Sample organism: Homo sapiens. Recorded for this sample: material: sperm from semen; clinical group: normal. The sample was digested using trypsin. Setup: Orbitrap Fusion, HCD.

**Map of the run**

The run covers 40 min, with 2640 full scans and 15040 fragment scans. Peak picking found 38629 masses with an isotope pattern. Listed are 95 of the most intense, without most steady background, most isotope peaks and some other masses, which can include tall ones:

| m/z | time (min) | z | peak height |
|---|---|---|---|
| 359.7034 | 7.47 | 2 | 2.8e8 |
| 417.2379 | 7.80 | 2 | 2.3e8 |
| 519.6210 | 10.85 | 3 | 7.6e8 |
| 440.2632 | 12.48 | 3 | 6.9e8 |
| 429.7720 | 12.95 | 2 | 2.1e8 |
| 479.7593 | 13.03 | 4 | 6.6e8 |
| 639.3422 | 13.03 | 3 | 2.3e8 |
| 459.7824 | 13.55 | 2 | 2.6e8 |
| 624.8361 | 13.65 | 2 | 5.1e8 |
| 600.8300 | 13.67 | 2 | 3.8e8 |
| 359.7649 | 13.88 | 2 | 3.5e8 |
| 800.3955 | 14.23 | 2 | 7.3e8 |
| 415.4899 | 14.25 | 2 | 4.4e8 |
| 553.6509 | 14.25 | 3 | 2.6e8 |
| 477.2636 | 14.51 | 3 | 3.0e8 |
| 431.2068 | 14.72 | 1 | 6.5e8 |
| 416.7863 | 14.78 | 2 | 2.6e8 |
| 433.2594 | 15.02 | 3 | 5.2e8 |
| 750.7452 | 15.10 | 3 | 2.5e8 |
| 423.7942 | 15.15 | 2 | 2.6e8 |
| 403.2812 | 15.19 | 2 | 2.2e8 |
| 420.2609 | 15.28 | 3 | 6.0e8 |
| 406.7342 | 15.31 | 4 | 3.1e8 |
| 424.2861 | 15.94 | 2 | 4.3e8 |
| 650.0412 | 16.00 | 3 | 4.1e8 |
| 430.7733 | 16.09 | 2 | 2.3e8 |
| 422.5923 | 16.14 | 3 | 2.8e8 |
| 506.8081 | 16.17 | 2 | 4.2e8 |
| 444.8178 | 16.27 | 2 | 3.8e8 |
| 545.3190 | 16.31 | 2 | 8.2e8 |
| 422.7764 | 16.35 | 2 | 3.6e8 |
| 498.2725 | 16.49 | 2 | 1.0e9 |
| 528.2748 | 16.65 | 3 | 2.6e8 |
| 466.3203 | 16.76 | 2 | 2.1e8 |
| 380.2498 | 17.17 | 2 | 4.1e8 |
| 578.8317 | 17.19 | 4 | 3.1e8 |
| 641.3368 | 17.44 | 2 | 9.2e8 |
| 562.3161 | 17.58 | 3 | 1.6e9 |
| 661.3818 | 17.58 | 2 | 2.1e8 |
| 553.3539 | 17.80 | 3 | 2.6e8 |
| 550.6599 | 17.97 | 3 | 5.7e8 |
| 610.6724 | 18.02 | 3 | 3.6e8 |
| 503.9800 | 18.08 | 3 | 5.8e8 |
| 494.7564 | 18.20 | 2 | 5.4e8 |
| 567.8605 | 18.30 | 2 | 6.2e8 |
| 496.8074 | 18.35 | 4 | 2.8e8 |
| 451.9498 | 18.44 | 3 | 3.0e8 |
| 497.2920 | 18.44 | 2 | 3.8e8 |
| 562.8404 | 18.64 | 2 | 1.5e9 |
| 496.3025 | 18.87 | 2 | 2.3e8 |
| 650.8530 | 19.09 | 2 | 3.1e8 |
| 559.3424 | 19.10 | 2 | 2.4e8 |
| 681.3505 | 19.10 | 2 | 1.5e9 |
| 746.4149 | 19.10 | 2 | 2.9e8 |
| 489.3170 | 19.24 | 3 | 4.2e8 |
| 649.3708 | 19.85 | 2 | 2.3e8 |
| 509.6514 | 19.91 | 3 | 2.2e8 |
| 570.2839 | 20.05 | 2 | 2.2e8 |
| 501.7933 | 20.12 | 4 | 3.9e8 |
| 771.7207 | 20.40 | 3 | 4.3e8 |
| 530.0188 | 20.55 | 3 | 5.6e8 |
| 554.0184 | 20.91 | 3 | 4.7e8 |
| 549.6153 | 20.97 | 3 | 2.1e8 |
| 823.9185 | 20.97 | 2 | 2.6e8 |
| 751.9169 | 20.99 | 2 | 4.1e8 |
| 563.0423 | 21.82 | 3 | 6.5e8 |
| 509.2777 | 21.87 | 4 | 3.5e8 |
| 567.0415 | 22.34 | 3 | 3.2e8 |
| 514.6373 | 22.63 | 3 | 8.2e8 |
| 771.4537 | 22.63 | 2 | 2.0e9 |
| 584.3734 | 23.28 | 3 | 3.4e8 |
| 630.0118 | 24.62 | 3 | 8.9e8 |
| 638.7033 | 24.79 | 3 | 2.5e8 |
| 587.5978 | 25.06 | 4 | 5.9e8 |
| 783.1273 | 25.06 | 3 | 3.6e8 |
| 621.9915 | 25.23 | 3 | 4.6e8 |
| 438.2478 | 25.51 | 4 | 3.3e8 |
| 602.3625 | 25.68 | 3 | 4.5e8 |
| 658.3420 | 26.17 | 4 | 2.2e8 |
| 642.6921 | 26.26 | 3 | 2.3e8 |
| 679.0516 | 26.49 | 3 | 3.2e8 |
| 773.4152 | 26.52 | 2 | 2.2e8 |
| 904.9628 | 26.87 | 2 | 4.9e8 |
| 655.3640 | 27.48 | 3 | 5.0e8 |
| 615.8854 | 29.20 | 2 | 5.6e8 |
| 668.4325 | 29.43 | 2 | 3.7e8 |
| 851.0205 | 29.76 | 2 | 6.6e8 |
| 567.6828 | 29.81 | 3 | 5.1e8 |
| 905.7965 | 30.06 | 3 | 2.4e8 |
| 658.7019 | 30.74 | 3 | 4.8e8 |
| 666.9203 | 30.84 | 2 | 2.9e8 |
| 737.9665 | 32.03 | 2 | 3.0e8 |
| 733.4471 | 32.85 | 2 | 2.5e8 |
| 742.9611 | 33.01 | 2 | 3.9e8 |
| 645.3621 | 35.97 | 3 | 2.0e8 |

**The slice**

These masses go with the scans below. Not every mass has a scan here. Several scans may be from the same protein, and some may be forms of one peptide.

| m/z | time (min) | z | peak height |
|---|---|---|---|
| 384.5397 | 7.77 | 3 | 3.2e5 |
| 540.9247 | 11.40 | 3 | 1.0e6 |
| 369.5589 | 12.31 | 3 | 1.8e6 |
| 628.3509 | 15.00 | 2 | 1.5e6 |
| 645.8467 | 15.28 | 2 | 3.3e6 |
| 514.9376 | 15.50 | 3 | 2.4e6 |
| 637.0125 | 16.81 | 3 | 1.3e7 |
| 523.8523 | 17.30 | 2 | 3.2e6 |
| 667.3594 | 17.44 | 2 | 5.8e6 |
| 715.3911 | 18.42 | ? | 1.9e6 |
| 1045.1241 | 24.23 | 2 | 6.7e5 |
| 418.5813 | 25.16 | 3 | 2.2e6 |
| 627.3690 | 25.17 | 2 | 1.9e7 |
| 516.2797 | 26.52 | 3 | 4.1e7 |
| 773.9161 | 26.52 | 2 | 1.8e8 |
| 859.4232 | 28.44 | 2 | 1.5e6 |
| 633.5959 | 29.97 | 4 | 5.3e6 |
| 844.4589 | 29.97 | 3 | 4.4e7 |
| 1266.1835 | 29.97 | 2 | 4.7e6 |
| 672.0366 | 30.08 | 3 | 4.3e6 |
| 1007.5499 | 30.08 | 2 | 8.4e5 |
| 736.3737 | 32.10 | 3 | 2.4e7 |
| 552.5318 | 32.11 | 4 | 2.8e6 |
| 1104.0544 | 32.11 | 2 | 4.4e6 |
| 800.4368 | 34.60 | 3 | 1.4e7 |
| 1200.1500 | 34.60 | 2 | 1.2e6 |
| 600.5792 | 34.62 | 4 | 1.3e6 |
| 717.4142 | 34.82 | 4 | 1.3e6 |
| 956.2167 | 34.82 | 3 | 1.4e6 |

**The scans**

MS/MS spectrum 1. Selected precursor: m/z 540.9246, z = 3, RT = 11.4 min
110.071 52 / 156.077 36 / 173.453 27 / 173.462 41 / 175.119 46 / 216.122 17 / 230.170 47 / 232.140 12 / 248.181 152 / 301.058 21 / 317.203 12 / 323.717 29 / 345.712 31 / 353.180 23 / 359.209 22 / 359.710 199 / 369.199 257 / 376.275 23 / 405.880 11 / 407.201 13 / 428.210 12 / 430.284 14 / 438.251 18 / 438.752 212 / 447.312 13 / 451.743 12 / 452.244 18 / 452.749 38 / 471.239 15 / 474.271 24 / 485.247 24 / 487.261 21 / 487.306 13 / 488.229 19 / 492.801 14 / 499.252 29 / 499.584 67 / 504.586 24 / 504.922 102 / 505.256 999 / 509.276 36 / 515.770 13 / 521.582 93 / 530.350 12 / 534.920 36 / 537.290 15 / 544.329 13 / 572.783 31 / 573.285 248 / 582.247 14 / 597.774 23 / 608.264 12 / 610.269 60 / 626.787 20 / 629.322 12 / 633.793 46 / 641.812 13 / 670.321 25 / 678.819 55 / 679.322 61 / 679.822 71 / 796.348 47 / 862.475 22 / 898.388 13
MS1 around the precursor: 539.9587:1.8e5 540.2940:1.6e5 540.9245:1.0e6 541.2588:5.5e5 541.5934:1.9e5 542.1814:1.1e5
Peak assignments: nothing assigned
Plausible peptides: no confident match

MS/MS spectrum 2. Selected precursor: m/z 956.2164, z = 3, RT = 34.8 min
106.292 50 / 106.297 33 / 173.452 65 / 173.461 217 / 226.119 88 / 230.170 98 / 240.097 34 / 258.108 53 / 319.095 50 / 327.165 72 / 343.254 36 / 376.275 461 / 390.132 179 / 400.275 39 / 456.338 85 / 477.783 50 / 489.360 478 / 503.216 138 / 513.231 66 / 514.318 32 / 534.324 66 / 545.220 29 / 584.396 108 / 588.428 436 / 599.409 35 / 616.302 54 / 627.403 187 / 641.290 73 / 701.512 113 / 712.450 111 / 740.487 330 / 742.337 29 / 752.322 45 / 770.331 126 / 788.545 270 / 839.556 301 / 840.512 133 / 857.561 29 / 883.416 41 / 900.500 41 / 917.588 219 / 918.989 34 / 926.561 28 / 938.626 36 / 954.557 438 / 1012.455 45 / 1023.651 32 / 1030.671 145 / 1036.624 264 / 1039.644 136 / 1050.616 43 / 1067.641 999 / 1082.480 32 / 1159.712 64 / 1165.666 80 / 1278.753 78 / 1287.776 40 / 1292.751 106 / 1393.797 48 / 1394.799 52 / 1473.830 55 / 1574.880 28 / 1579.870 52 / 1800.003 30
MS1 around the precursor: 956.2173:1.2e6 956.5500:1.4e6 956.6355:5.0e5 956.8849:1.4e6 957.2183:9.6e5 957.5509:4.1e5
Peak assignments:
m/z 226.119: PQ internal
m/z 230.170: tag ion
m/z 240.097: EQ-H2O internal
m/z 258.108: EQ internal
m/z 327.165: PQT internal
m/z 343.254: b1
m/z 376.275: y1
m/z 456.338: b2
m/z 489.360: y2
m/z 513.231: PQTGE internal
m/z 584.396: b3
m/z 588.428: y3
m/z 641.290: PQTGEQ internal
m/z 701.512: y4
m/z 712.450: b4
m/z 788.545: y5
m/z 840.512: b5
m/z 900.500: y14^2
m/z 917.588: y6
m/z 926.561: a6
m/z 954.557: b6
m/z 1030.671: y7
m/z 1039.644: a7
m/z 1050.616: b7-NH3
m/z 1067.641: b7
m/z 1159.712: y8
m/z 1287.776: y9
m/z 1292.751: b9
m/z 1393.797: b10
m/z 1394.799: b10 isotope
m/z 1473.830: y11
m/z 1574.880: y12
m/z 1579.870: b12
m/z 1800.003: y14
Plausible peptides: {"(tmt)-LLQQQNLPQTGEQELESLVLK(tmt)": 0.99}
Source protein: Phosphatidylinositol 3,4,5-trisphosphate 5-phosphatase 2 (INPPL1, O15357)

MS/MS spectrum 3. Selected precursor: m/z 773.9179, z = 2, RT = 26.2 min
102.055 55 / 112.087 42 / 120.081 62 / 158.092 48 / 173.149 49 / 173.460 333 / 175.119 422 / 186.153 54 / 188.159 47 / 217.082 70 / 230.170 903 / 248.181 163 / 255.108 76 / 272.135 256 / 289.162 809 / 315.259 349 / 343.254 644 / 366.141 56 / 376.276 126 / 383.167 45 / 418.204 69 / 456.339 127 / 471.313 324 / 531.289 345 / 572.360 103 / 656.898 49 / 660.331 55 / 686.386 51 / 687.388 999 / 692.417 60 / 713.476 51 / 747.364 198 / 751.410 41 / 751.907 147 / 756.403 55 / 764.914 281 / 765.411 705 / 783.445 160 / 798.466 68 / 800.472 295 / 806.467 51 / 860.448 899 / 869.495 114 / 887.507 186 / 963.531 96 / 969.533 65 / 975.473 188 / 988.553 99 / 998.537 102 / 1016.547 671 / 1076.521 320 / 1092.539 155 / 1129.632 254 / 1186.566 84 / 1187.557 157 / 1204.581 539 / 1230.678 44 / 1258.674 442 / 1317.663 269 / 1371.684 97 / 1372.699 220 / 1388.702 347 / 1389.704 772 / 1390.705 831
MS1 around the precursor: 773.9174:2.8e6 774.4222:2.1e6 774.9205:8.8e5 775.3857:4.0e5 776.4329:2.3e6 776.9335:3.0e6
Peak assignments:
m/z 102.055: immonium E
m/z 112.087: immonium R-NH3
m/z 158.092: y1-NH3
m/z 175.119: y1
m/z 217.082: TD internal
m/z 230.170: tag ion
m/z 272.135: y2-NH3
m/z 289.162: y2
m/z 315.259: a1
m/z 343.254: b1
m/z 418.204: y3
m/z 471.313: b2
m/z 531.289: y4
m/z 572.360: b3
m/z 660.331: y5
m/z 687.388: b4
m/z 747.364: y6
m/z 764.914: parent-H2O^2
m/z 765.411: parent-NH3^2
m/z 783.445: b5-NH3
m/z 800.472: b5
m/z 860.448: y7
m/z 869.495: b6-H2O
m/z 887.507: b6
m/z 975.473: y8
m/z 988.553: a7
m/z 998.537: b7-H2O
m/z 1016.547: b7
m/z 1076.521: y9
m/z 1129.632: b8
m/z 1186.566: y10-H2O
m/z 1187.557: y10-NH3
m/z 1204.581: y10
m/z 1230.678: a9
m/z 1258.674: b9
Plausible peptides: {"(tmt)-LQTDISELENR": 0.99}
Source protein: Leucine zipper transcription factor-like protein 1 (LZTFL1, Q9NQ48)

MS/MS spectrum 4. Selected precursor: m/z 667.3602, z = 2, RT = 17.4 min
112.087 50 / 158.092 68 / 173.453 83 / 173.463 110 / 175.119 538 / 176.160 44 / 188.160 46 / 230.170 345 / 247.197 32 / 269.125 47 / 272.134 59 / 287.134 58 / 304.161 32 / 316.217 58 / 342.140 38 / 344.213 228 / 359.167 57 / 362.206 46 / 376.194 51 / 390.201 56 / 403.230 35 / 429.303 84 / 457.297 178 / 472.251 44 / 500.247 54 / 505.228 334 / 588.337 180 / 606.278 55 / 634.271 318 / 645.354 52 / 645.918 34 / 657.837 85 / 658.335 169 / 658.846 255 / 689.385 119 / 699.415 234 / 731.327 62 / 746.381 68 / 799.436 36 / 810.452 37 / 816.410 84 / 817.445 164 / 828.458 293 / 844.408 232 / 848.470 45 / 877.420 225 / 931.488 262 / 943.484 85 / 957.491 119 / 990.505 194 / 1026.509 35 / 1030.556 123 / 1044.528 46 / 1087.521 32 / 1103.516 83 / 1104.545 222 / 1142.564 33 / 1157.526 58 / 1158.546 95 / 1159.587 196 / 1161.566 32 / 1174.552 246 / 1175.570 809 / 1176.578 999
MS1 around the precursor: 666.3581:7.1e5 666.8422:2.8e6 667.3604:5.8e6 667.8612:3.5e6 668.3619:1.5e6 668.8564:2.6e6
Peak assignments:
m/z 112.087: immonium R-NH3
m/z 158.092: y1-NH3
m/z 175.119: y1
m/z 230.170: tag ion
m/z 287.134: y2-NH3
m/z 304.161: y2
m/z 316.217: a1
m/z 344.213: b1
m/z 403.230: y3
m/z 429.303: a2
m/z 457.297: b2
m/z 500.247: y4-NH3
m/z 588.337: b3
m/z 658.846: parent-NH3^2
m/z 689.385: b4
m/z 746.381: y6
m/z 799.436: b5-H2O
m/z 817.445: b5
m/z 877.420: y7
m/z 931.488: b6
m/z 990.505: y8
m/z 1030.556: b7
m/z 1142.564: b8-NH3
m/z 1159.587: b8
Plausible peptides: {"(tmt)-NIMTQNVER": 0.99}
Source protein: Vesicle-associated membrane protein 8 (VAMP8, Q9BV40)
Probable second peptide in the scan: (tmt)-C(cam)DEPILSNR/2 at m/z 666.84, with y3 376.194, b2 505.228, b3 634.271, y6 699.415, b4 731.327, y7 828.458, b5 844.408, y8 943.484, b6 957.491, b7 1044.528

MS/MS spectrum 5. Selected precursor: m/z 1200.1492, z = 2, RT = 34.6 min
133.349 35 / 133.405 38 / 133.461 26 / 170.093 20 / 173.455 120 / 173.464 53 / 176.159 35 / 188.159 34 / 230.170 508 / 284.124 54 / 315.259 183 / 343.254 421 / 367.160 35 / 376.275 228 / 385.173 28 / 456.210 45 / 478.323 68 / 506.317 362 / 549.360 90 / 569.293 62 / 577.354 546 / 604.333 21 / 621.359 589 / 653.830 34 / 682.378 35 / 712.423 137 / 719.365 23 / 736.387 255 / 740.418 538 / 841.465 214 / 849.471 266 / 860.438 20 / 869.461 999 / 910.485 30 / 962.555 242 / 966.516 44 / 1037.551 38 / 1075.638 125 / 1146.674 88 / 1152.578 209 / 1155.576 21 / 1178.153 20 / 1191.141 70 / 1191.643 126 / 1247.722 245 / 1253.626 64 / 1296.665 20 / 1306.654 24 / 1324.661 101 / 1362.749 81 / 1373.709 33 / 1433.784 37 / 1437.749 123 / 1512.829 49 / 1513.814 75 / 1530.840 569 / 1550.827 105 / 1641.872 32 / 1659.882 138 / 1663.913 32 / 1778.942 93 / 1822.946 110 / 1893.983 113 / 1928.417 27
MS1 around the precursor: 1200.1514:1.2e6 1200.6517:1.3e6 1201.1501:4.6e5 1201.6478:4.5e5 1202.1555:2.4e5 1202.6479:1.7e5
Peak assignments:
m/z 230.170: tag ion
m/z 284.124: PAD internal
m/z 315.259: a1
m/z 343.254: b1
m/z 376.275: y1
m/z 385.173: PADT internal
m/z 456.210: PADTA internal
m/z 478.323: a2
m/z 506.317: b2
m/z 549.360: a3
m/z 569.293: PADTAL internal
m/z 577.354: b3
m/z 604.333: y3-NH3
m/z 621.359: y3
m/z 712.423: a4
m/z 719.365: y4-NH3
m/z 736.387: y4
m/z 740.418: b4
m/z 841.465: a5
m/z 849.471: y5
m/z 869.461: b5
m/z 962.555: y6
m/z 966.516: b6
m/z 1037.551: b7
m/z 1075.638: y7
m/z 1146.674: y8
m/z 1152.578: b8
m/z 1191.141: parent-H2O^2
m/z 1191.643: parent-NH3^2
m/z 1247.722: y9
m/z 1253.626: b9
m/z 1296.665: a10
m/z 1306.654: b10-H2O
m/z 1324.661: b10
m/z 1362.749: y10
m/z 1433.784: y11
m/z 1437.749: b11
m/z 1512.829: y12-H2O
m/z 1513.814: y12-NH3
m/z 1530.840: y12
m/z 1550.827: b12
m/z 1641.872: y13-H2O
m/z 1659.882: y13
m/z 1663.913: b13
m/z 1778.942: b14
m/z 1822.946: y14
m/z 1893.983: y15
Plausible peptides: {"(tmt)-LYAYEPADTALLLDNMK(tmt)": 0.99}
Source protein: Anterior gradient protein 2 homolog (AGR2, O95994)

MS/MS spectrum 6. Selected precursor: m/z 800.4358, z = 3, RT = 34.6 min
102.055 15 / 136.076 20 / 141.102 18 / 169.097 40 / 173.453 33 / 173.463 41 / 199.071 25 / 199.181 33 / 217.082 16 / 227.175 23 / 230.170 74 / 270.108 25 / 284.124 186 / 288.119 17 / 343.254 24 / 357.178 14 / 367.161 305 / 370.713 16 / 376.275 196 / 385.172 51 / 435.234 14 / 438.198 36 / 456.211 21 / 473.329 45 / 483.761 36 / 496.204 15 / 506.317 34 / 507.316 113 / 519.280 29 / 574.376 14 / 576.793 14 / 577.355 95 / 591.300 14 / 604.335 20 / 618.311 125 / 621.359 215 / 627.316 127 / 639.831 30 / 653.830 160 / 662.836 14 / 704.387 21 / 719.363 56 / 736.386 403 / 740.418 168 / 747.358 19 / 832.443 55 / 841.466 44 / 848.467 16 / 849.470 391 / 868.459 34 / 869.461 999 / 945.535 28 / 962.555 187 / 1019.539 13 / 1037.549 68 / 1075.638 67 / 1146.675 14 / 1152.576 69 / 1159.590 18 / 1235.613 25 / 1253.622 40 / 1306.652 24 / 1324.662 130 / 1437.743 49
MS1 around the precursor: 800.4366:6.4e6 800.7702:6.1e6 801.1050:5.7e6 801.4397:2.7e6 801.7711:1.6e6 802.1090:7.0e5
Same neutral mass as scan 5, in a different charge state and at about the same time. Shared peaks include scan 5's b11, y1, y3, y4, y5, y6, y7 and y8.
Peak assignments:
m/z 102.055: immonium E
m/z 136.076: immonium Y
m/z 141.102: PA-CO internal
m/z 169.097: PA internal
m/z 199.071: DT-H2O internal
m/z 199.181: LL-CO internal
m/z 217.082: DT internal
m/z 227.175: LL internal
m/z 230.170: tag ion
m/z 270.108: ADT-H2O internal
m/z 284.124: PAD internal
m/z 288.119: ADT internal
m/z 343.254: b1
m/z 376.275: y1
m/z 385.172: PADT internal
m/z 456.211: PADTA internal
m/z 506.317: b2
m/z 507.316: y2
m/z 577.355: b3
m/z 604.335: y3-NH3
m/z 621.359: y3
m/z 719.363: y4-NH3
m/z 736.386: y4
m/z 740.418: b4
m/z 832.443: y5-NH3
m/z 841.466: a5
m/z 849.470: y5
m/z 869.461: b5
m/z 945.535: y6-NH3
m/z 962.555: y6
m/z 1019.539: b7-H2O
m/z 1037.549: b7
m/z 1075.638: y7
m/z 1146.675: y8
m/z 1152.576: b8
m/z 1235.613: b9-H2O
m/z 1253.622: b9
m/z 1306.652: b10-H2O
m/z 1324.662: b10
m/z 1437.743: b11
Plausible peptides: {"(tmt)-LYAYEPADTALLLDNMK(tmt)": 0.99}
Source protein: Anterior gradient protein 2 homolog (AGR2, O95994)
Probable second peptide in the scan: (tmt)-VM(ox)DLPTQEPALGTTC(cam)YASGWGSIEPEEFLTPK(tmt)/5 at m/z 800.60, with y2 473.329, y3 574.376, b3 591.300, b4 704.387, b8 1159.590

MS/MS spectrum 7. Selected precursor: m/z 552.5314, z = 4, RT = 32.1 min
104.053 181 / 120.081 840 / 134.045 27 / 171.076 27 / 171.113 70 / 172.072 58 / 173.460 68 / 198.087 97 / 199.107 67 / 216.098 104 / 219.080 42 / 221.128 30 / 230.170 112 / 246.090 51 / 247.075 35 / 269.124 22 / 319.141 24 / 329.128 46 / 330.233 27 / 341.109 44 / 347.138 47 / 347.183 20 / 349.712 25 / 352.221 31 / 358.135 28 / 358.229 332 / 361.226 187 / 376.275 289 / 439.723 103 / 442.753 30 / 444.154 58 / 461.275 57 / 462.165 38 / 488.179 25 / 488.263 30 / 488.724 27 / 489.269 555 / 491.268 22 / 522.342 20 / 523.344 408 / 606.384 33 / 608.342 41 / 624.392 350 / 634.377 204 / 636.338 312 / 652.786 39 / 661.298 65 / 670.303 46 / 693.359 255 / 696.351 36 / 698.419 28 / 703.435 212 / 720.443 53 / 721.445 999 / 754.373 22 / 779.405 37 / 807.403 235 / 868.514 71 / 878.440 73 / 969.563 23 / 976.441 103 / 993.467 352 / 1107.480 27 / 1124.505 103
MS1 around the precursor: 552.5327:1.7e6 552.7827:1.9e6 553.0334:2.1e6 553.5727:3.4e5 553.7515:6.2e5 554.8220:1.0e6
Peak assignments:
m/z 104.053: immonium M
m/z 120.081: immonium F
m/z 171.113: PT-CO internal
m/z 172.072: GN internal
m/z 198.087: NT-H2O internal
m/z 199.107: PT internal
m/z 216.098: NT internal
m/z 219.080: DM-CO internal
m/z 230.170: tag ion
m/z 246.090: MN internal
m/z 247.075: DM internal
m/z 319.141: FGN internal
m/z 329.128: MNT-H2O internal
m/z 330.233: a1
m/z 347.138: MNT internal
m/z 352.221: y4-H2O^2
m/z 358.135: GNAD internal
m/z 358.229: b1
m/z 361.226: y4^2
m/z 376.275: y1
m/z 461.275: a2
m/z 462.165: DMNT internal
m/z 489.269: b2
m/z 523.344: y2
m/z 606.384: y3-H2O
m/z 608.342: a3
m/z 624.392: y3
m/z 636.338: b3
m/z 693.359: b4
m/z 703.435: y4-H2O
m/z 721.445: y4
m/z 779.405: a5
m/z 807.403: b5
m/z 868.514: y5
m/z 878.440: b6
m/z 969.563: y6
m/z 976.441: b7-NH3
m/z 993.467: b7
m/z 1107.480: b8-NH3
m/z 1124.505: b8
Plausible peptides: {"(tmt)-QMFGNADMNTFPTFK(tmt)": 0.99}
Source protein: ATP synthase peripheral stalk subunit F6, mitochondrial (ATP5PF, P18859)

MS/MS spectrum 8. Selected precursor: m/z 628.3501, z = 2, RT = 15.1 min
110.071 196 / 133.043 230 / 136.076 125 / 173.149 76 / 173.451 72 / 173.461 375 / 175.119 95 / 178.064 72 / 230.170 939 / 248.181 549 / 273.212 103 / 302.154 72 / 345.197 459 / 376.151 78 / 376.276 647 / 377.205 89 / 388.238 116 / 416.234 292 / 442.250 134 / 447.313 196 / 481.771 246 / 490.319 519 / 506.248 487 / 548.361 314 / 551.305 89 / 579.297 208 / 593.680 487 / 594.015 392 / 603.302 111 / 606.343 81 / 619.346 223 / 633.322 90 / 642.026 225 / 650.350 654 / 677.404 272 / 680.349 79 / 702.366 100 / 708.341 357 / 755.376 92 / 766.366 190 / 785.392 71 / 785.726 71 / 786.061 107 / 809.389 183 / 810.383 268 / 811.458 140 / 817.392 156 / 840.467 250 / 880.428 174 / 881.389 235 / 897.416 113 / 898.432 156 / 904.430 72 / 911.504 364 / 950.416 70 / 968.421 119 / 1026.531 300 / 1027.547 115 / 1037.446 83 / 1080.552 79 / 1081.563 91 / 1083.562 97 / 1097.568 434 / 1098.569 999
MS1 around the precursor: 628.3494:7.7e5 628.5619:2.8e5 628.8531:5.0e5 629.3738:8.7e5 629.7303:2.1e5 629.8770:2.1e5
Peak assignments:
m/z 136.076: immonium Y
m/z 230.170: tag ion
m/z 345.197: b1
m/z 376.276: y1
m/z 388.238: a2
m/z 416.234: b2
m/z 447.313: y2
m/z 548.361: y3
m/z 551.305: a3
m/z 579.297: b3
m/z 619.346: parent-H2O^2
m/z 677.404: y4
m/z 680.349: a4
m/z 708.341: b4
m/z 809.389: b5
m/z 840.467: y5
m/z 880.428: b6
m/z 911.504: y6
Plausible peptides: {"(tmt)-DAYETAK(tmt)": 0.99}
Source protein: [Pyruvate dehydrogenase (acetyl-transferring)] kinase isozyme 3, mitochondrial (PDK3, Q15120)

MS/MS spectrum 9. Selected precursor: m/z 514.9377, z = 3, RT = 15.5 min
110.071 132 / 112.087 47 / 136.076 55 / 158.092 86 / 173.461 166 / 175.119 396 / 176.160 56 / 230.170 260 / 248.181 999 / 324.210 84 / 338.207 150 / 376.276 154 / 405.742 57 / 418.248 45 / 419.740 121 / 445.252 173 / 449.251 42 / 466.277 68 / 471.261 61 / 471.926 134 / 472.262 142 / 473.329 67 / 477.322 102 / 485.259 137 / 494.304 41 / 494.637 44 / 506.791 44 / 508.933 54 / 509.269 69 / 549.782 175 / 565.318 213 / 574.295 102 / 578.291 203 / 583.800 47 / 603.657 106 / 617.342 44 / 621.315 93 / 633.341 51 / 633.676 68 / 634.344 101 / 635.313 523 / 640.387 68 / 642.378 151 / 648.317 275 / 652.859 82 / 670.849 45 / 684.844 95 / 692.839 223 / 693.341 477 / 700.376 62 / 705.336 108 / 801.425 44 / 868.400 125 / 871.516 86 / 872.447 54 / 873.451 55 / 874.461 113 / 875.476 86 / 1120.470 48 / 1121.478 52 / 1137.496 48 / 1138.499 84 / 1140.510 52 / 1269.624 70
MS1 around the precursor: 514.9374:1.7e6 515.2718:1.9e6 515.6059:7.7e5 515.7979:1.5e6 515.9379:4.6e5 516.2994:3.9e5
Peak assignments: nothing assigned
Plausible peptides: unassigned

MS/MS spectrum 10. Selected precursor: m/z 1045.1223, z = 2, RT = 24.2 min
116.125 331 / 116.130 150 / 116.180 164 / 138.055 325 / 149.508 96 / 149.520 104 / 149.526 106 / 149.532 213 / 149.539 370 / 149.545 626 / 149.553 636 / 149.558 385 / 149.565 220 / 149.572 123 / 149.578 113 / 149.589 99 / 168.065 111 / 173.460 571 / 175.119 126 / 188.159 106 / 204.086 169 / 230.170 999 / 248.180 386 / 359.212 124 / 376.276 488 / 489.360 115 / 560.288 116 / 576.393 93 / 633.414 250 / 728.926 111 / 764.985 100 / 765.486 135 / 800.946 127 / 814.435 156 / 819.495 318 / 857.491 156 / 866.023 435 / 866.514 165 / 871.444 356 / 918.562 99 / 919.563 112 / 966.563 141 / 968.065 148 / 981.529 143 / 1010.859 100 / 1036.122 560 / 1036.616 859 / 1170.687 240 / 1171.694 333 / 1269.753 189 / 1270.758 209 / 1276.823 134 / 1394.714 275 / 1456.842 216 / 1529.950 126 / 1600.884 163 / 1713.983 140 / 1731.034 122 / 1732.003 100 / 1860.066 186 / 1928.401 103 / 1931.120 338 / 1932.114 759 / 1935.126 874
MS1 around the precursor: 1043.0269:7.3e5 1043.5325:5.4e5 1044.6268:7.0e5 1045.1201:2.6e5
Peak assignments: nothing assigned
Plausible peptides: none found

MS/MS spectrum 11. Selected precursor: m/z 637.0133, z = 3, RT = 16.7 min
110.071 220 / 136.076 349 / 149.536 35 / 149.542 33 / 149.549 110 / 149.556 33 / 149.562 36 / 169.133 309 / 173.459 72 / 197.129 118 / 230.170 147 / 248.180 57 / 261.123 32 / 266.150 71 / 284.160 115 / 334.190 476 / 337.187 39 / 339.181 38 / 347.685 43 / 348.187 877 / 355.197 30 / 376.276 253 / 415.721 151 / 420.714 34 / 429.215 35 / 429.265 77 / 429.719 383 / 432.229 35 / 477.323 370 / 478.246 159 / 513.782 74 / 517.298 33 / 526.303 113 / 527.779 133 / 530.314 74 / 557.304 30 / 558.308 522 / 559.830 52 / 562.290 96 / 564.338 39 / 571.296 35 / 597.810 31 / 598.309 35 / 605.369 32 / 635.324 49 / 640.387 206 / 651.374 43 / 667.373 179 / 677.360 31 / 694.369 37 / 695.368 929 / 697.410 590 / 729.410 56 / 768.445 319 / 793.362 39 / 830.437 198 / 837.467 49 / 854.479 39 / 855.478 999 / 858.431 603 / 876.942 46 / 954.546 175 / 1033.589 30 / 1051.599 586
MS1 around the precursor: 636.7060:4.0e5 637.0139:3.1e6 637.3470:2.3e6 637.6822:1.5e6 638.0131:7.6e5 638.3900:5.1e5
Peak assignments:
m/z 110.071: immonium H
m/z 136.076: immonium Y
m/z 169.133: PV-CO internal
m/z 197.129: PV internal
m/z 230.170: tag ion
m/z 261.123: YP internal
m/z 266.150: PVS-H2O internal
m/z 284.160: PVS internal
m/z 339.181: b4-H2O^2
m/z 348.187: b4^2
m/z 355.197: PVSA internal
m/z 376.276: y1
m/z 420.714: b5-H2O^2
m/z 429.265: b2
m/z 429.719: b5^2
m/z 477.323: y2
m/z 478.246: b6^2
m/z 517.298: y8-H2O^2
m/z 526.303: y8^2
m/z 527.779: b7^2
m/z 530.314: a3
m/z 558.308: b3
m/z 562.290: b8-H2O^2
m/z 571.296: b8^2
m/z 597.810: b9-H2O^2
m/z 598.309: b9-H2O^2 isotope
m/z 635.324: b10^2
m/z 640.387: y3
m/z 667.373: a4
m/z 677.360: b4-H2O
m/z 695.368: b4
m/z 697.410: y4
m/z 768.445: y5
m/z 830.437: a5
m/z 837.467: y6-H2O
m/z 855.478: y6
m/z 858.431: b5
m/z 954.546: y7
m/z 1033.589: y8-H2O
m/z 1051.599: y8
Plausible peptides: {"(tmt)-AQEHYPVSAGYTK(tmt)": 0.99}
Source protein: Lipoprotein lipase (LPL, P06858)

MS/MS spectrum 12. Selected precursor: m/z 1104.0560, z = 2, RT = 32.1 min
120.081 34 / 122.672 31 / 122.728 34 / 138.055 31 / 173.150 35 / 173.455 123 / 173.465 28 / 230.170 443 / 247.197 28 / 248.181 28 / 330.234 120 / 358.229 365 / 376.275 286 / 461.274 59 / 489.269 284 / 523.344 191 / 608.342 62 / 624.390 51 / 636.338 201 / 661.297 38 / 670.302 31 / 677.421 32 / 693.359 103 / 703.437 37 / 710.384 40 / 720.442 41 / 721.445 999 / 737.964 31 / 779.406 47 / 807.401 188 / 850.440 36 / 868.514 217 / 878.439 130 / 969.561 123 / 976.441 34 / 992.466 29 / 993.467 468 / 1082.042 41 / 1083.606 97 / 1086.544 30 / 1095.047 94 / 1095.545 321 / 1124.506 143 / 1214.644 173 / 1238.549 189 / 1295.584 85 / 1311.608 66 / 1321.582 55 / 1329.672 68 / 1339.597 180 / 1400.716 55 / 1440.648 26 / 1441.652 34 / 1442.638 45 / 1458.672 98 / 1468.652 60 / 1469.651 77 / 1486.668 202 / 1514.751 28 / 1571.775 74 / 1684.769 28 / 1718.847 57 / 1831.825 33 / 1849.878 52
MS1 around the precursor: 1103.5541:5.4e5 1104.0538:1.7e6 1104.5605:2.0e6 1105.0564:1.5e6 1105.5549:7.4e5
The same neutral mass as scan 7, in a different charge state and at about the same time. The peaks in common include that scan's b7, b8, y1, y2, y3, y4, y5 and y6.
Peak assignments:
m/z 120.081: immonium F
m/z 230.170: tag ion
m/z 330.234: a1
m/z 358.229: b1
m/z 376.275: y1
m/z 461.274: a2
m/z 489.269: b2
m/z 523.344: y2
m/z 608.342: a3
m/z 624.390: y3
m/z 636.338: b3
m/z 693.359: b4
m/z 703.437: y4-H2O
m/z 721.445: y4
m/z 779.406: a5
m/z 807.401: b5
m/z 850.440: a6
m/z 868.514: y5
m/z 878.439: b6
m/z 969.561: y6
m/z 976.441: b7-NH3
m/z 993.467: b7
m/z 1083.606: y7
m/z 1095.047: parent-H2O^2
m/z 1095.545: parent-NH3^2
m/z 1124.506: b8
m/z 1214.644: y8
m/z 1238.549: b9
m/z 1311.608: a10
m/z 1321.582: b10-H2O
m/z 1329.672: y9
m/z 1339.597: b10
m/z 1400.716: y10
m/z 1458.672: a11
m/z 1468.652: b11-H2O
m/z 1469.651: b11-NH3
m/z 1486.668: b11
m/z 1514.751: y11
m/z 1571.775: y12
m/z 1684.769: b13
m/z 1718.847: y13
m/z 1831.825: b14
m/z 1849.878: y14
Plausible peptides: {"(tmt)-QMFGNADMNTFPTFK(tmt)": 0.99}
Source protein: ATP synthase peripheral stalk subunit F6, mitochondrial (ATP5PF, P18859)

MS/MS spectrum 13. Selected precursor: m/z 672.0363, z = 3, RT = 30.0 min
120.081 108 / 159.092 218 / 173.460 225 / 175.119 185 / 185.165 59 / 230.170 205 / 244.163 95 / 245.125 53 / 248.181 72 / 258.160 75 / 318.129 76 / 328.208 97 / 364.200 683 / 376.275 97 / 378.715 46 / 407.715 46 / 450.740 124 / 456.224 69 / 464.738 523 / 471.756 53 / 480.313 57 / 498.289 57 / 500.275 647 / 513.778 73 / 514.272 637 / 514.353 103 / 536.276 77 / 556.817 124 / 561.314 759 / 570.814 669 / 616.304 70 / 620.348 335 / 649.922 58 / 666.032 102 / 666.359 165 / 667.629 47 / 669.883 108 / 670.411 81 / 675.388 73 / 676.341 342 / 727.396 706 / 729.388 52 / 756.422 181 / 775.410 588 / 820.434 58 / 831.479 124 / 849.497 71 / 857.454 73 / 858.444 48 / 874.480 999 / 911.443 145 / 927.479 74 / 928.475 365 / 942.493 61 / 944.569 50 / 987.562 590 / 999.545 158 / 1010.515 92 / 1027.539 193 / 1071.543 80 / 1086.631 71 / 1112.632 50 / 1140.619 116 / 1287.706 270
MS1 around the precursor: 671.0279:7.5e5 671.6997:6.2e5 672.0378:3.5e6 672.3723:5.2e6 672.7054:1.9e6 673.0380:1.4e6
Peak assignments:
m/z 159.092: immonium W
m/z 175.119: y1
m/z 230.170: tag ion
m/z 245.125: y2-NH3
m/z 258.160: b2^2
m/z 364.200: b4^2
m/z 407.715: b5^2
m/z 456.224: b6-NH3^2
m/z 464.738: b6^2
m/z 498.289: b2-NH3
m/z 514.272: b7^2
m/z 561.314: y4
m/z 570.814: b8^2
m/z 620.348: b9^2
m/z 666.032: parent-H2O^3
m/z 666.359: parent-NH3^3
m/z 669.883: b10^2
m/z 676.341: y5
m/z 727.396: b4
m/z 775.410: y6
m/z 820.434: b12^2
m/z 857.454: y7-NH3
m/z 874.480: y7
m/z 911.443: b6-NH3
m/z 928.475: b6
m/z 987.562: y8
m/z 999.545: a7
m/z 1010.515: b7-NH3
m/z 1027.539: b7
m/z 1086.631: y9
m/z 1112.632: a8
m/z 1140.619: b8
m/z 1287.706: y11
Plausible peptides: {"(tmt)-REPDSNVIVVDWLSR": 0.99}
Source protein: Lipoprotein lipase (LPL, P06858)

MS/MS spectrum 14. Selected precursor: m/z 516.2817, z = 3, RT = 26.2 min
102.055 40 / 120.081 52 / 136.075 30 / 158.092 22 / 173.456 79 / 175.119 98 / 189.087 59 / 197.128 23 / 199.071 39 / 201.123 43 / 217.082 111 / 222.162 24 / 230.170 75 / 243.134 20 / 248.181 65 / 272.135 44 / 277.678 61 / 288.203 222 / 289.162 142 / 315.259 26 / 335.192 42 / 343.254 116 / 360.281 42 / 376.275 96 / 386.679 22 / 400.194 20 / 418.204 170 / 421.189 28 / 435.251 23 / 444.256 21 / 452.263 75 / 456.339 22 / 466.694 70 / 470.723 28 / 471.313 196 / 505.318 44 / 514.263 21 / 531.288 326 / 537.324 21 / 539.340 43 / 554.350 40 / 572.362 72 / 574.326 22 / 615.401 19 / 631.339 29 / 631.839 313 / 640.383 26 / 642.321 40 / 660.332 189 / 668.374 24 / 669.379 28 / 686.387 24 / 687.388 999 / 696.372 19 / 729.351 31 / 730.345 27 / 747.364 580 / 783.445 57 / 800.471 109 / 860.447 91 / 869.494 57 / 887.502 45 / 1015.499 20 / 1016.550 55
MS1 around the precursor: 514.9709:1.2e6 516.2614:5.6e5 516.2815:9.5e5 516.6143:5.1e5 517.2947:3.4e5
The same neutral mass as scan 3, at another charge and at about the same time. Shared peaks include scan 3's b7, y1, y2, y3, y4, y5, y6 and y7.
Peak assignments:
m/z 102.055: immonium E
m/z 158.092: y1-NH3
m/z 175.119: y1
m/z 189.087: TD-CO internal
m/z 199.071: TD-H2O internal
m/z 201.123: IS internal
m/z 217.082: TD internal
m/z 230.170: tag ion
m/z 243.134: EL internal
m/z 272.135: y2-NH3
m/z 289.162: y2
m/z 315.259: a1
m/z 343.254: b1
m/z 400.194: y3-H2O
m/z 418.204: y3
m/z 471.313: b2
m/z 514.263: y4-NH3
m/z 531.288: y4
m/z 554.350: b3-H2O
m/z 572.362: b3
m/z 642.321: y5-H2O
m/z 660.332: y5
m/z 669.379: b4-H2O
m/z 687.388: b4
m/z 729.351: y6-H2O
m/z 747.364: y6
m/z 783.445: b5-NH3
m/z 800.471: b5
m/z 860.447: y7
m/z 869.494: b6-H2O
m/z 887.502: b6
m/z 1016.550: b7
Plausible peptides: {"(tmt)-LQTDISELENR": 0.99}
Source protein: Leucine zipper transcription factor-like protein 1 (LZTFL1, Q9NQ48)

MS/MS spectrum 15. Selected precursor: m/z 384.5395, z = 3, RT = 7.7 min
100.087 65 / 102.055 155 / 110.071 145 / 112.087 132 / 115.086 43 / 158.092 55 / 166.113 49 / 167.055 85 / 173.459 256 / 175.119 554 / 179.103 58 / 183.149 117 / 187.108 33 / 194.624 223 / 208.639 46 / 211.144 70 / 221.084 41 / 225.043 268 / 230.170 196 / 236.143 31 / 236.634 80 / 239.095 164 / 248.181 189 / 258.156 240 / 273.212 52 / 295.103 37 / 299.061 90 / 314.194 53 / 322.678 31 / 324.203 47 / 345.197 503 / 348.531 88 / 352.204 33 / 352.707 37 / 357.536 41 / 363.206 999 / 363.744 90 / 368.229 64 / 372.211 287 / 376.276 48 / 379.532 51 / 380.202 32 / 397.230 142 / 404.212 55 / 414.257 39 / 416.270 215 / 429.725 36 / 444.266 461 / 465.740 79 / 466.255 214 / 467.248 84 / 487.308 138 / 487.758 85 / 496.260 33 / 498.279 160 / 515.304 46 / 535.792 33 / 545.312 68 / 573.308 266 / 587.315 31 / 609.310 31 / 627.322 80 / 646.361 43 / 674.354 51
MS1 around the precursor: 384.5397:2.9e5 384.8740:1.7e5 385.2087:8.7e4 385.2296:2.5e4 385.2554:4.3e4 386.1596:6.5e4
Peak assignments:
m/z 102.055: immonium E
m/z 112.087: immonium R-NH3
m/z 158.092: y1-NH3
m/z 166.113: y2^2
m/z 175.119: y1
m/z 230.170: tag ion
m/z 314.194: y2-NH3
m/z 345.197: b1
m/z 363.206: parent-CH4SO^3
m/z 372.211: y6-CH4SO^2
m/z 404.212: y6^2
m/z 414.257: y3-CH4SO
m/z 416.270: a2
m/z 444.266: b2
m/z 515.304: y4-CH4SO
m/z 545.312: a3
m/z 573.308: b3
m/z 646.361: a4
m/z 674.354: b4
Plausible peptides: {"(tmt)-DVETM(ox)RR": 0.99}
Source protein: Importin subunit alpha-4 (KPNA3, O00505)

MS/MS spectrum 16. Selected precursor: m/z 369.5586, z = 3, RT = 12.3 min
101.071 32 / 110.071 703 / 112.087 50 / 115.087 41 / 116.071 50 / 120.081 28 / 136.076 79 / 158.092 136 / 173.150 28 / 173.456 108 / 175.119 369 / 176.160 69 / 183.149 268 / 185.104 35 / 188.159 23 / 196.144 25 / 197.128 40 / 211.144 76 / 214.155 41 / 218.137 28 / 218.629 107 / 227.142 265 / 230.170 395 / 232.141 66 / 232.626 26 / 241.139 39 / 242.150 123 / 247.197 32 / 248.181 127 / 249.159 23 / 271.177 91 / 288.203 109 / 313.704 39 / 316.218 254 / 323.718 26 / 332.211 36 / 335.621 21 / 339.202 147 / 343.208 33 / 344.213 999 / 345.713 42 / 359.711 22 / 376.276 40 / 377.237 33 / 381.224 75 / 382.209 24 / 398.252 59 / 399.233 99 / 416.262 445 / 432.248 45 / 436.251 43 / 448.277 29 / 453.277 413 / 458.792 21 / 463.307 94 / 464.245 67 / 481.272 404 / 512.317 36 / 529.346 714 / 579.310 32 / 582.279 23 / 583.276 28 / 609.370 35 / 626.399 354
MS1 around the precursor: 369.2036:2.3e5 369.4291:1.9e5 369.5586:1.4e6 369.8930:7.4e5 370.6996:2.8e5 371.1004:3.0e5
Peak assignments:
m/z 101.071: immonium Q
m/z 110.071: immonium H
m/z 112.087: immonium R-NH3
m/z 158.092: y1-NH3
m/z 175.119: y1
m/z 183.149: PL-CO internal
m/z 211.144: PL internal
m/z 214.155: LQ-CO internal
m/z 230.170: tag ion
m/z 232.626: b2-NH3^2
m/z 241.139: b2^2
m/z 242.150: LQ internal
m/z 271.177: y2-NH3
m/z 288.203: y2
m/z 313.704: y5^2
m/z 316.218: a1
m/z 339.202: PLQ internal
m/z 344.213: b1
m/z 398.252: y3-H2O
m/z 399.233: y3-NH3
m/z 416.262: y3
m/z 453.277: a2
m/z 464.245: b2-NH3
m/z 481.272: b2
m/z 512.317: y4-NH3
m/z 529.346: y4
m/z 609.370: y5-NH3
m/z 626.399: y5
Plausible peptides: {"(tmt)-NHPLQIR": 0.99}
Source protein: GDP-Man:Man(3)GlcNAc(2)-PP-Dol alpha-1,2-mannosyltransferase (ALG11, Q2TAA5)

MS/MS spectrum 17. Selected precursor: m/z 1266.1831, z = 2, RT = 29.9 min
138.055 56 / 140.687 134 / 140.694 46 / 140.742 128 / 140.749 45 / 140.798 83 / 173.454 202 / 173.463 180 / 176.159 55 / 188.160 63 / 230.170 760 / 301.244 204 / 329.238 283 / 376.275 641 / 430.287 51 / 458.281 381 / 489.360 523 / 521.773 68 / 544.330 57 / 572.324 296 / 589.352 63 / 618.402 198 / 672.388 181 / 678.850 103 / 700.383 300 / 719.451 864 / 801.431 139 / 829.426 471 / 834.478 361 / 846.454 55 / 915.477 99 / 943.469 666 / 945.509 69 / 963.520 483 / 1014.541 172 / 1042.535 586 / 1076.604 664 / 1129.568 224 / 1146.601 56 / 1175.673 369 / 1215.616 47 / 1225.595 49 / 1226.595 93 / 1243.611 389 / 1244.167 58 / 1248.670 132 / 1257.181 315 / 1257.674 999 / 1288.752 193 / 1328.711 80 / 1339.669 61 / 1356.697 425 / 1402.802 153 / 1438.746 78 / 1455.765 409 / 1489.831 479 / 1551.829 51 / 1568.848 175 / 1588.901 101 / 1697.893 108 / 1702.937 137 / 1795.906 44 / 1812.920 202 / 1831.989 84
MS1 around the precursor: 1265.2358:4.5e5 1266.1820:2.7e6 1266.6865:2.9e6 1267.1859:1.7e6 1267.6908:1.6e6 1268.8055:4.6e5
Peak assignments:
m/z 230.170: tag ion
m/z 301.244: a1
m/z 329.238: b1
m/z 376.275: y1
m/z 430.287: a2
m/z 458.281: b2
m/z 489.360: y2
m/z 544.330: a3
m/z 572.324: b3
m/z 618.402: y3
m/z 672.388: a4
m/z 700.383: b4
m/z 719.451: y4
m/z 801.431: a5
m/z 829.426: b5
m/z 834.478: y5
m/z 915.477: a6
m/z 943.469: b6
m/z 945.509: y6-H2O
m/z 963.520: y6
m/z 1014.541: a7
m/z 1042.535: b7
m/z 1076.604: y7
m/z 1129.568: b8
m/z 1175.673: y8
m/z 1215.616: a9
m/z 1225.595: b9-H2O
m/z 1226.595: b9-NH3
m/z 1243.611: b9
m/z 1257.181: parent-H2O^2
m/z 1257.674: parent-NH3^2
m/z 1288.752: y9
m/z 1339.669: b10-NH3
m/z 1356.697: b10
m/z 1402.802: y10
m/z 1438.746: b11-NH3
m/z 1455.765: b11
m/z 1489.831: y11
m/z 1551.829: b12-NH3
m/z 1568.848: b12
m/z 1588.901: y12
m/z 1697.893: b13
m/z 1702.937: y13
m/z 1795.906: b14-NH3
m/z 1812.920: b14
m/z 1831.989: y14
Plausible peptides: {"(tmt)-VENQENVSNLVIEDTELK(tmt)": 0.99}
Source protein: Adenylyl cyclase-associated protein 1 (CAP1, Q01518)

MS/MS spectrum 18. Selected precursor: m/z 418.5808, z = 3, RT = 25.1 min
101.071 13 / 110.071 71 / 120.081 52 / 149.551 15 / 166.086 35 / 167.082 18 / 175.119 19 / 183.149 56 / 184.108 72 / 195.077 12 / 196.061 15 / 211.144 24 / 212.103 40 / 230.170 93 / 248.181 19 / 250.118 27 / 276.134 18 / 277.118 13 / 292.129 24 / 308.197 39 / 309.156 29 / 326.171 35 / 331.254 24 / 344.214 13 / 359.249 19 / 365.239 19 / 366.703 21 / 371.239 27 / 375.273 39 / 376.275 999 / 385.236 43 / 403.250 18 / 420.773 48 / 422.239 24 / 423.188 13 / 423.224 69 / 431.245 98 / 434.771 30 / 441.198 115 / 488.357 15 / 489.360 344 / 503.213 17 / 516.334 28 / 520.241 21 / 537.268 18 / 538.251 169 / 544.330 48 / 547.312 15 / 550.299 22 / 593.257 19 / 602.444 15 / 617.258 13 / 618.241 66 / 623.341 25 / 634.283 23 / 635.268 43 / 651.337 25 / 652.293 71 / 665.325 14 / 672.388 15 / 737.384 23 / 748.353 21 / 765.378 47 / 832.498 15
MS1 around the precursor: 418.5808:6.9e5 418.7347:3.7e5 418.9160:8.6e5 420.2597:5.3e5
Peak assignments:
m/z 183.149: PI-CO internal
m/z 184.108: a2
m/z 195.077: b2-NH3
m/z 211.144: PI internal
m/z 212.103: b2
m/z 230.170: tag ion
m/z 292.129: b3-NH3
m/z 308.197: PPI internal
m/z 309.156: b3
m/z 326.171: PID internal
m/z 359.249: y1-NH3
m/z 376.275: y1
m/z 422.239: b4
m/z 423.224: PPID internal
m/z 441.198: PIDD internal
m/z 489.360: y2
m/z 520.241: b5-NH3
m/z 537.268: b5
m/z 538.251: PPIDD internal
m/z 602.444: y3
m/z 634.283: b6-H2O
m/z 635.268: b6-NH3
m/z 651.337: PPIDDL internal
m/z 652.293: b6
m/z 737.384: a7
m/z 748.353: b7-NH3
m/z 765.378: b7
m/z 832.498: y5
Plausible peptides: {"NPPIDDLIK(tmt)": 0.99}
Source protein: Importin subunit alpha-4 (KPNA3, O00505) (or a close relative)

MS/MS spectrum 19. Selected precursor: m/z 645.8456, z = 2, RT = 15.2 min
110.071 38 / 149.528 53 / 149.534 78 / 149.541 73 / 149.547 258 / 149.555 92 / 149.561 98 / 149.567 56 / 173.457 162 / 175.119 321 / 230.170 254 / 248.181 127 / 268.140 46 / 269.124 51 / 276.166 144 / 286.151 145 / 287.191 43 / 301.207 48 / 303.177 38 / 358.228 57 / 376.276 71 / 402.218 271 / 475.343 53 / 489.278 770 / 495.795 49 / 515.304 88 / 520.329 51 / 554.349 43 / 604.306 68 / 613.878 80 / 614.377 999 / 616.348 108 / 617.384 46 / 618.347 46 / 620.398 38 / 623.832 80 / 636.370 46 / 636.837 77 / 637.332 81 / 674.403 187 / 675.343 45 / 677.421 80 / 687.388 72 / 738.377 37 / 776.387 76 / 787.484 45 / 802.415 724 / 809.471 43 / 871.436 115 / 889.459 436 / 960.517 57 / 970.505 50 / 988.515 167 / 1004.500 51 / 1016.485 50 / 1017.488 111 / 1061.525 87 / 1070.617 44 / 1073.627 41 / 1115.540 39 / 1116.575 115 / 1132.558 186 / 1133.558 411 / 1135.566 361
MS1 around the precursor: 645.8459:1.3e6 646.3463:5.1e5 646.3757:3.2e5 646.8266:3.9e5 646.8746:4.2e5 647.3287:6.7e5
Peak assignments:
m/z 175.119: y1
m/z 230.170: tag ion
m/z 286.151: y2-NH3
m/z 287.191: b1
m/z 303.177: y2
m/z 402.218: b2
m/z 489.278: y4
m/z 515.304: b3
m/z 604.306: y5
m/z 616.348: b4
m/z 636.837: parent-H2O^2
m/z 637.332: parent-NH3^2
m/z 675.343: y6
m/z 687.388: b5
m/z 776.387: y7
m/z 802.415: b6
m/z 871.436: b7-H2O
m/z 960.517: a8
m/z 970.505: b8-H2O
m/z 988.515: b8
m/z 1004.500: y9
m/z 1116.575: b9
Plausible peptides: {"(tmt)-GDLTADSVQR": 0.99}
Source protein: Guided entry of tail-anchored proteins factor CAMLG (CAMLG, P49069)

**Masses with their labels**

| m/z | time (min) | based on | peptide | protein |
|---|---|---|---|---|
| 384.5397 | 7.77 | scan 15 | (tmt)-DVETM(ox)RR | KPNA3 |
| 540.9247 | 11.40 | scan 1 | unlabelled | - |
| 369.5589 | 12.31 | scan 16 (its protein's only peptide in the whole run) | (tmt)-NHPLQIR | ALG11 (rests on one peptide) |
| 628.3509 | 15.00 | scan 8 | (tmt)-DAYETAK(tmt) | PDK3 |
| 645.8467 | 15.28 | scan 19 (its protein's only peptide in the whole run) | (tmt)-GDLTADSVQR | CAMLG (rests on one peptide) |
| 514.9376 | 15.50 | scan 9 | unlabelled | - |
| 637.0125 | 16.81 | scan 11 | (tmt)-AQEHYPVSAGYTK(tmt) | LPL |
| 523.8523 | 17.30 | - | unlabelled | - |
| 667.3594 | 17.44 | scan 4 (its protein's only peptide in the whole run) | (tmt)-NIMTQNVER | VAMP8 (rests on one peptide) |
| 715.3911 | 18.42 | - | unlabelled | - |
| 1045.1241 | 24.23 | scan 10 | unlabelled | - |
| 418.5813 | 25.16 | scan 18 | NPPIDDLIK(tmt) | KPNA3 (or a close relative) |
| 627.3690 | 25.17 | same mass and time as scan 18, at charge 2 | NPPIDDLIK(tmt) | KPNA3 (or a close relative) |
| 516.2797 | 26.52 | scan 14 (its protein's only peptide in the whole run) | (tmt)-LQTDISELENR | LZTFL1 (rests on one peptide) |
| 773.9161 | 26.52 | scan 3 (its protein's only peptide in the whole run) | (tmt)-LQTDISELENR | LZTFL1 (rests on one peptide) |
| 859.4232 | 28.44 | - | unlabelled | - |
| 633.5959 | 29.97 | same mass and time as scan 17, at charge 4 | (tmt)-VENQENVSNLVIEDTELK(tmt) | CAP1 |
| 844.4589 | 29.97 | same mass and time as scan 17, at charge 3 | (tmt)-VENQENVSNLVIEDTELK(tmt) | CAP1 |
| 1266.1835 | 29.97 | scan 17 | (tmt)-VENQENVSNLVIEDTELK(tmt) | CAP1 |
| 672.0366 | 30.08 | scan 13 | (tmt)-REPDSNVIVVDWLSR | LPL |
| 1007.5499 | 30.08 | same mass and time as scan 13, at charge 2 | (tmt)-REPDSNVIVVDWLSR | LPL |
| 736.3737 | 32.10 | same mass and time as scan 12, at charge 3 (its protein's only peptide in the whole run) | (tmt)-QMFGNADMNTFPTFK(tmt) | ATP5PF (rests on one peptide) |
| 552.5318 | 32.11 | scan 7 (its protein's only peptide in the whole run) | (tmt)-QMFGNADMNTFPTFK(tmt) | ATP5PF (rests on one peptide) |
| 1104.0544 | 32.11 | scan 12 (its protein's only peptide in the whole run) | (tmt)-QMFGNADMNTFPTFK(tmt) | ATP5PF (rests on one peptide) |
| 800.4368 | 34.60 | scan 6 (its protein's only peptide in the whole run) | (tmt)-LYAYEPADTALLLDNMK(tmt) | AGR2 (rests on one peptide) |
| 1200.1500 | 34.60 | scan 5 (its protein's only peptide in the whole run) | (tmt)-LYAYEPADTALLLDNMK(tmt) | AGR2 (rests on one peptide) |
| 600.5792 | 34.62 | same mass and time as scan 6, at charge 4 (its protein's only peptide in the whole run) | (tmt)-LYAYEPADTALLLDNMK(tmt) | AGR2 (rests on one peptide) |
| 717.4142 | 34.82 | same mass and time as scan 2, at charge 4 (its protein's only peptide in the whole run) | (tmt)-LLQQQNLPQTGEQELESLVLK(tmt) | INPPL1 (rests on one peptide) |
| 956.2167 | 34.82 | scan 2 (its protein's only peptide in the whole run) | (tmt)-LLQQQNLPQTGEQELESLVLK(tmt) | INPPL1 (rests on one peptide) |

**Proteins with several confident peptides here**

- Scans 11 and 13: 2 peptides of Lipoprotein lipase (LPL, P06858). These scans cover residues 102-129 of its 475 residues.
- Scans 15 and 18: 2 peptides of Importin subunit alpha-4 (KPNA3, O00505). These scans cover residues 21-27 and 104-112 of its 521 residues. 1 of the peptides could also come from a close relative.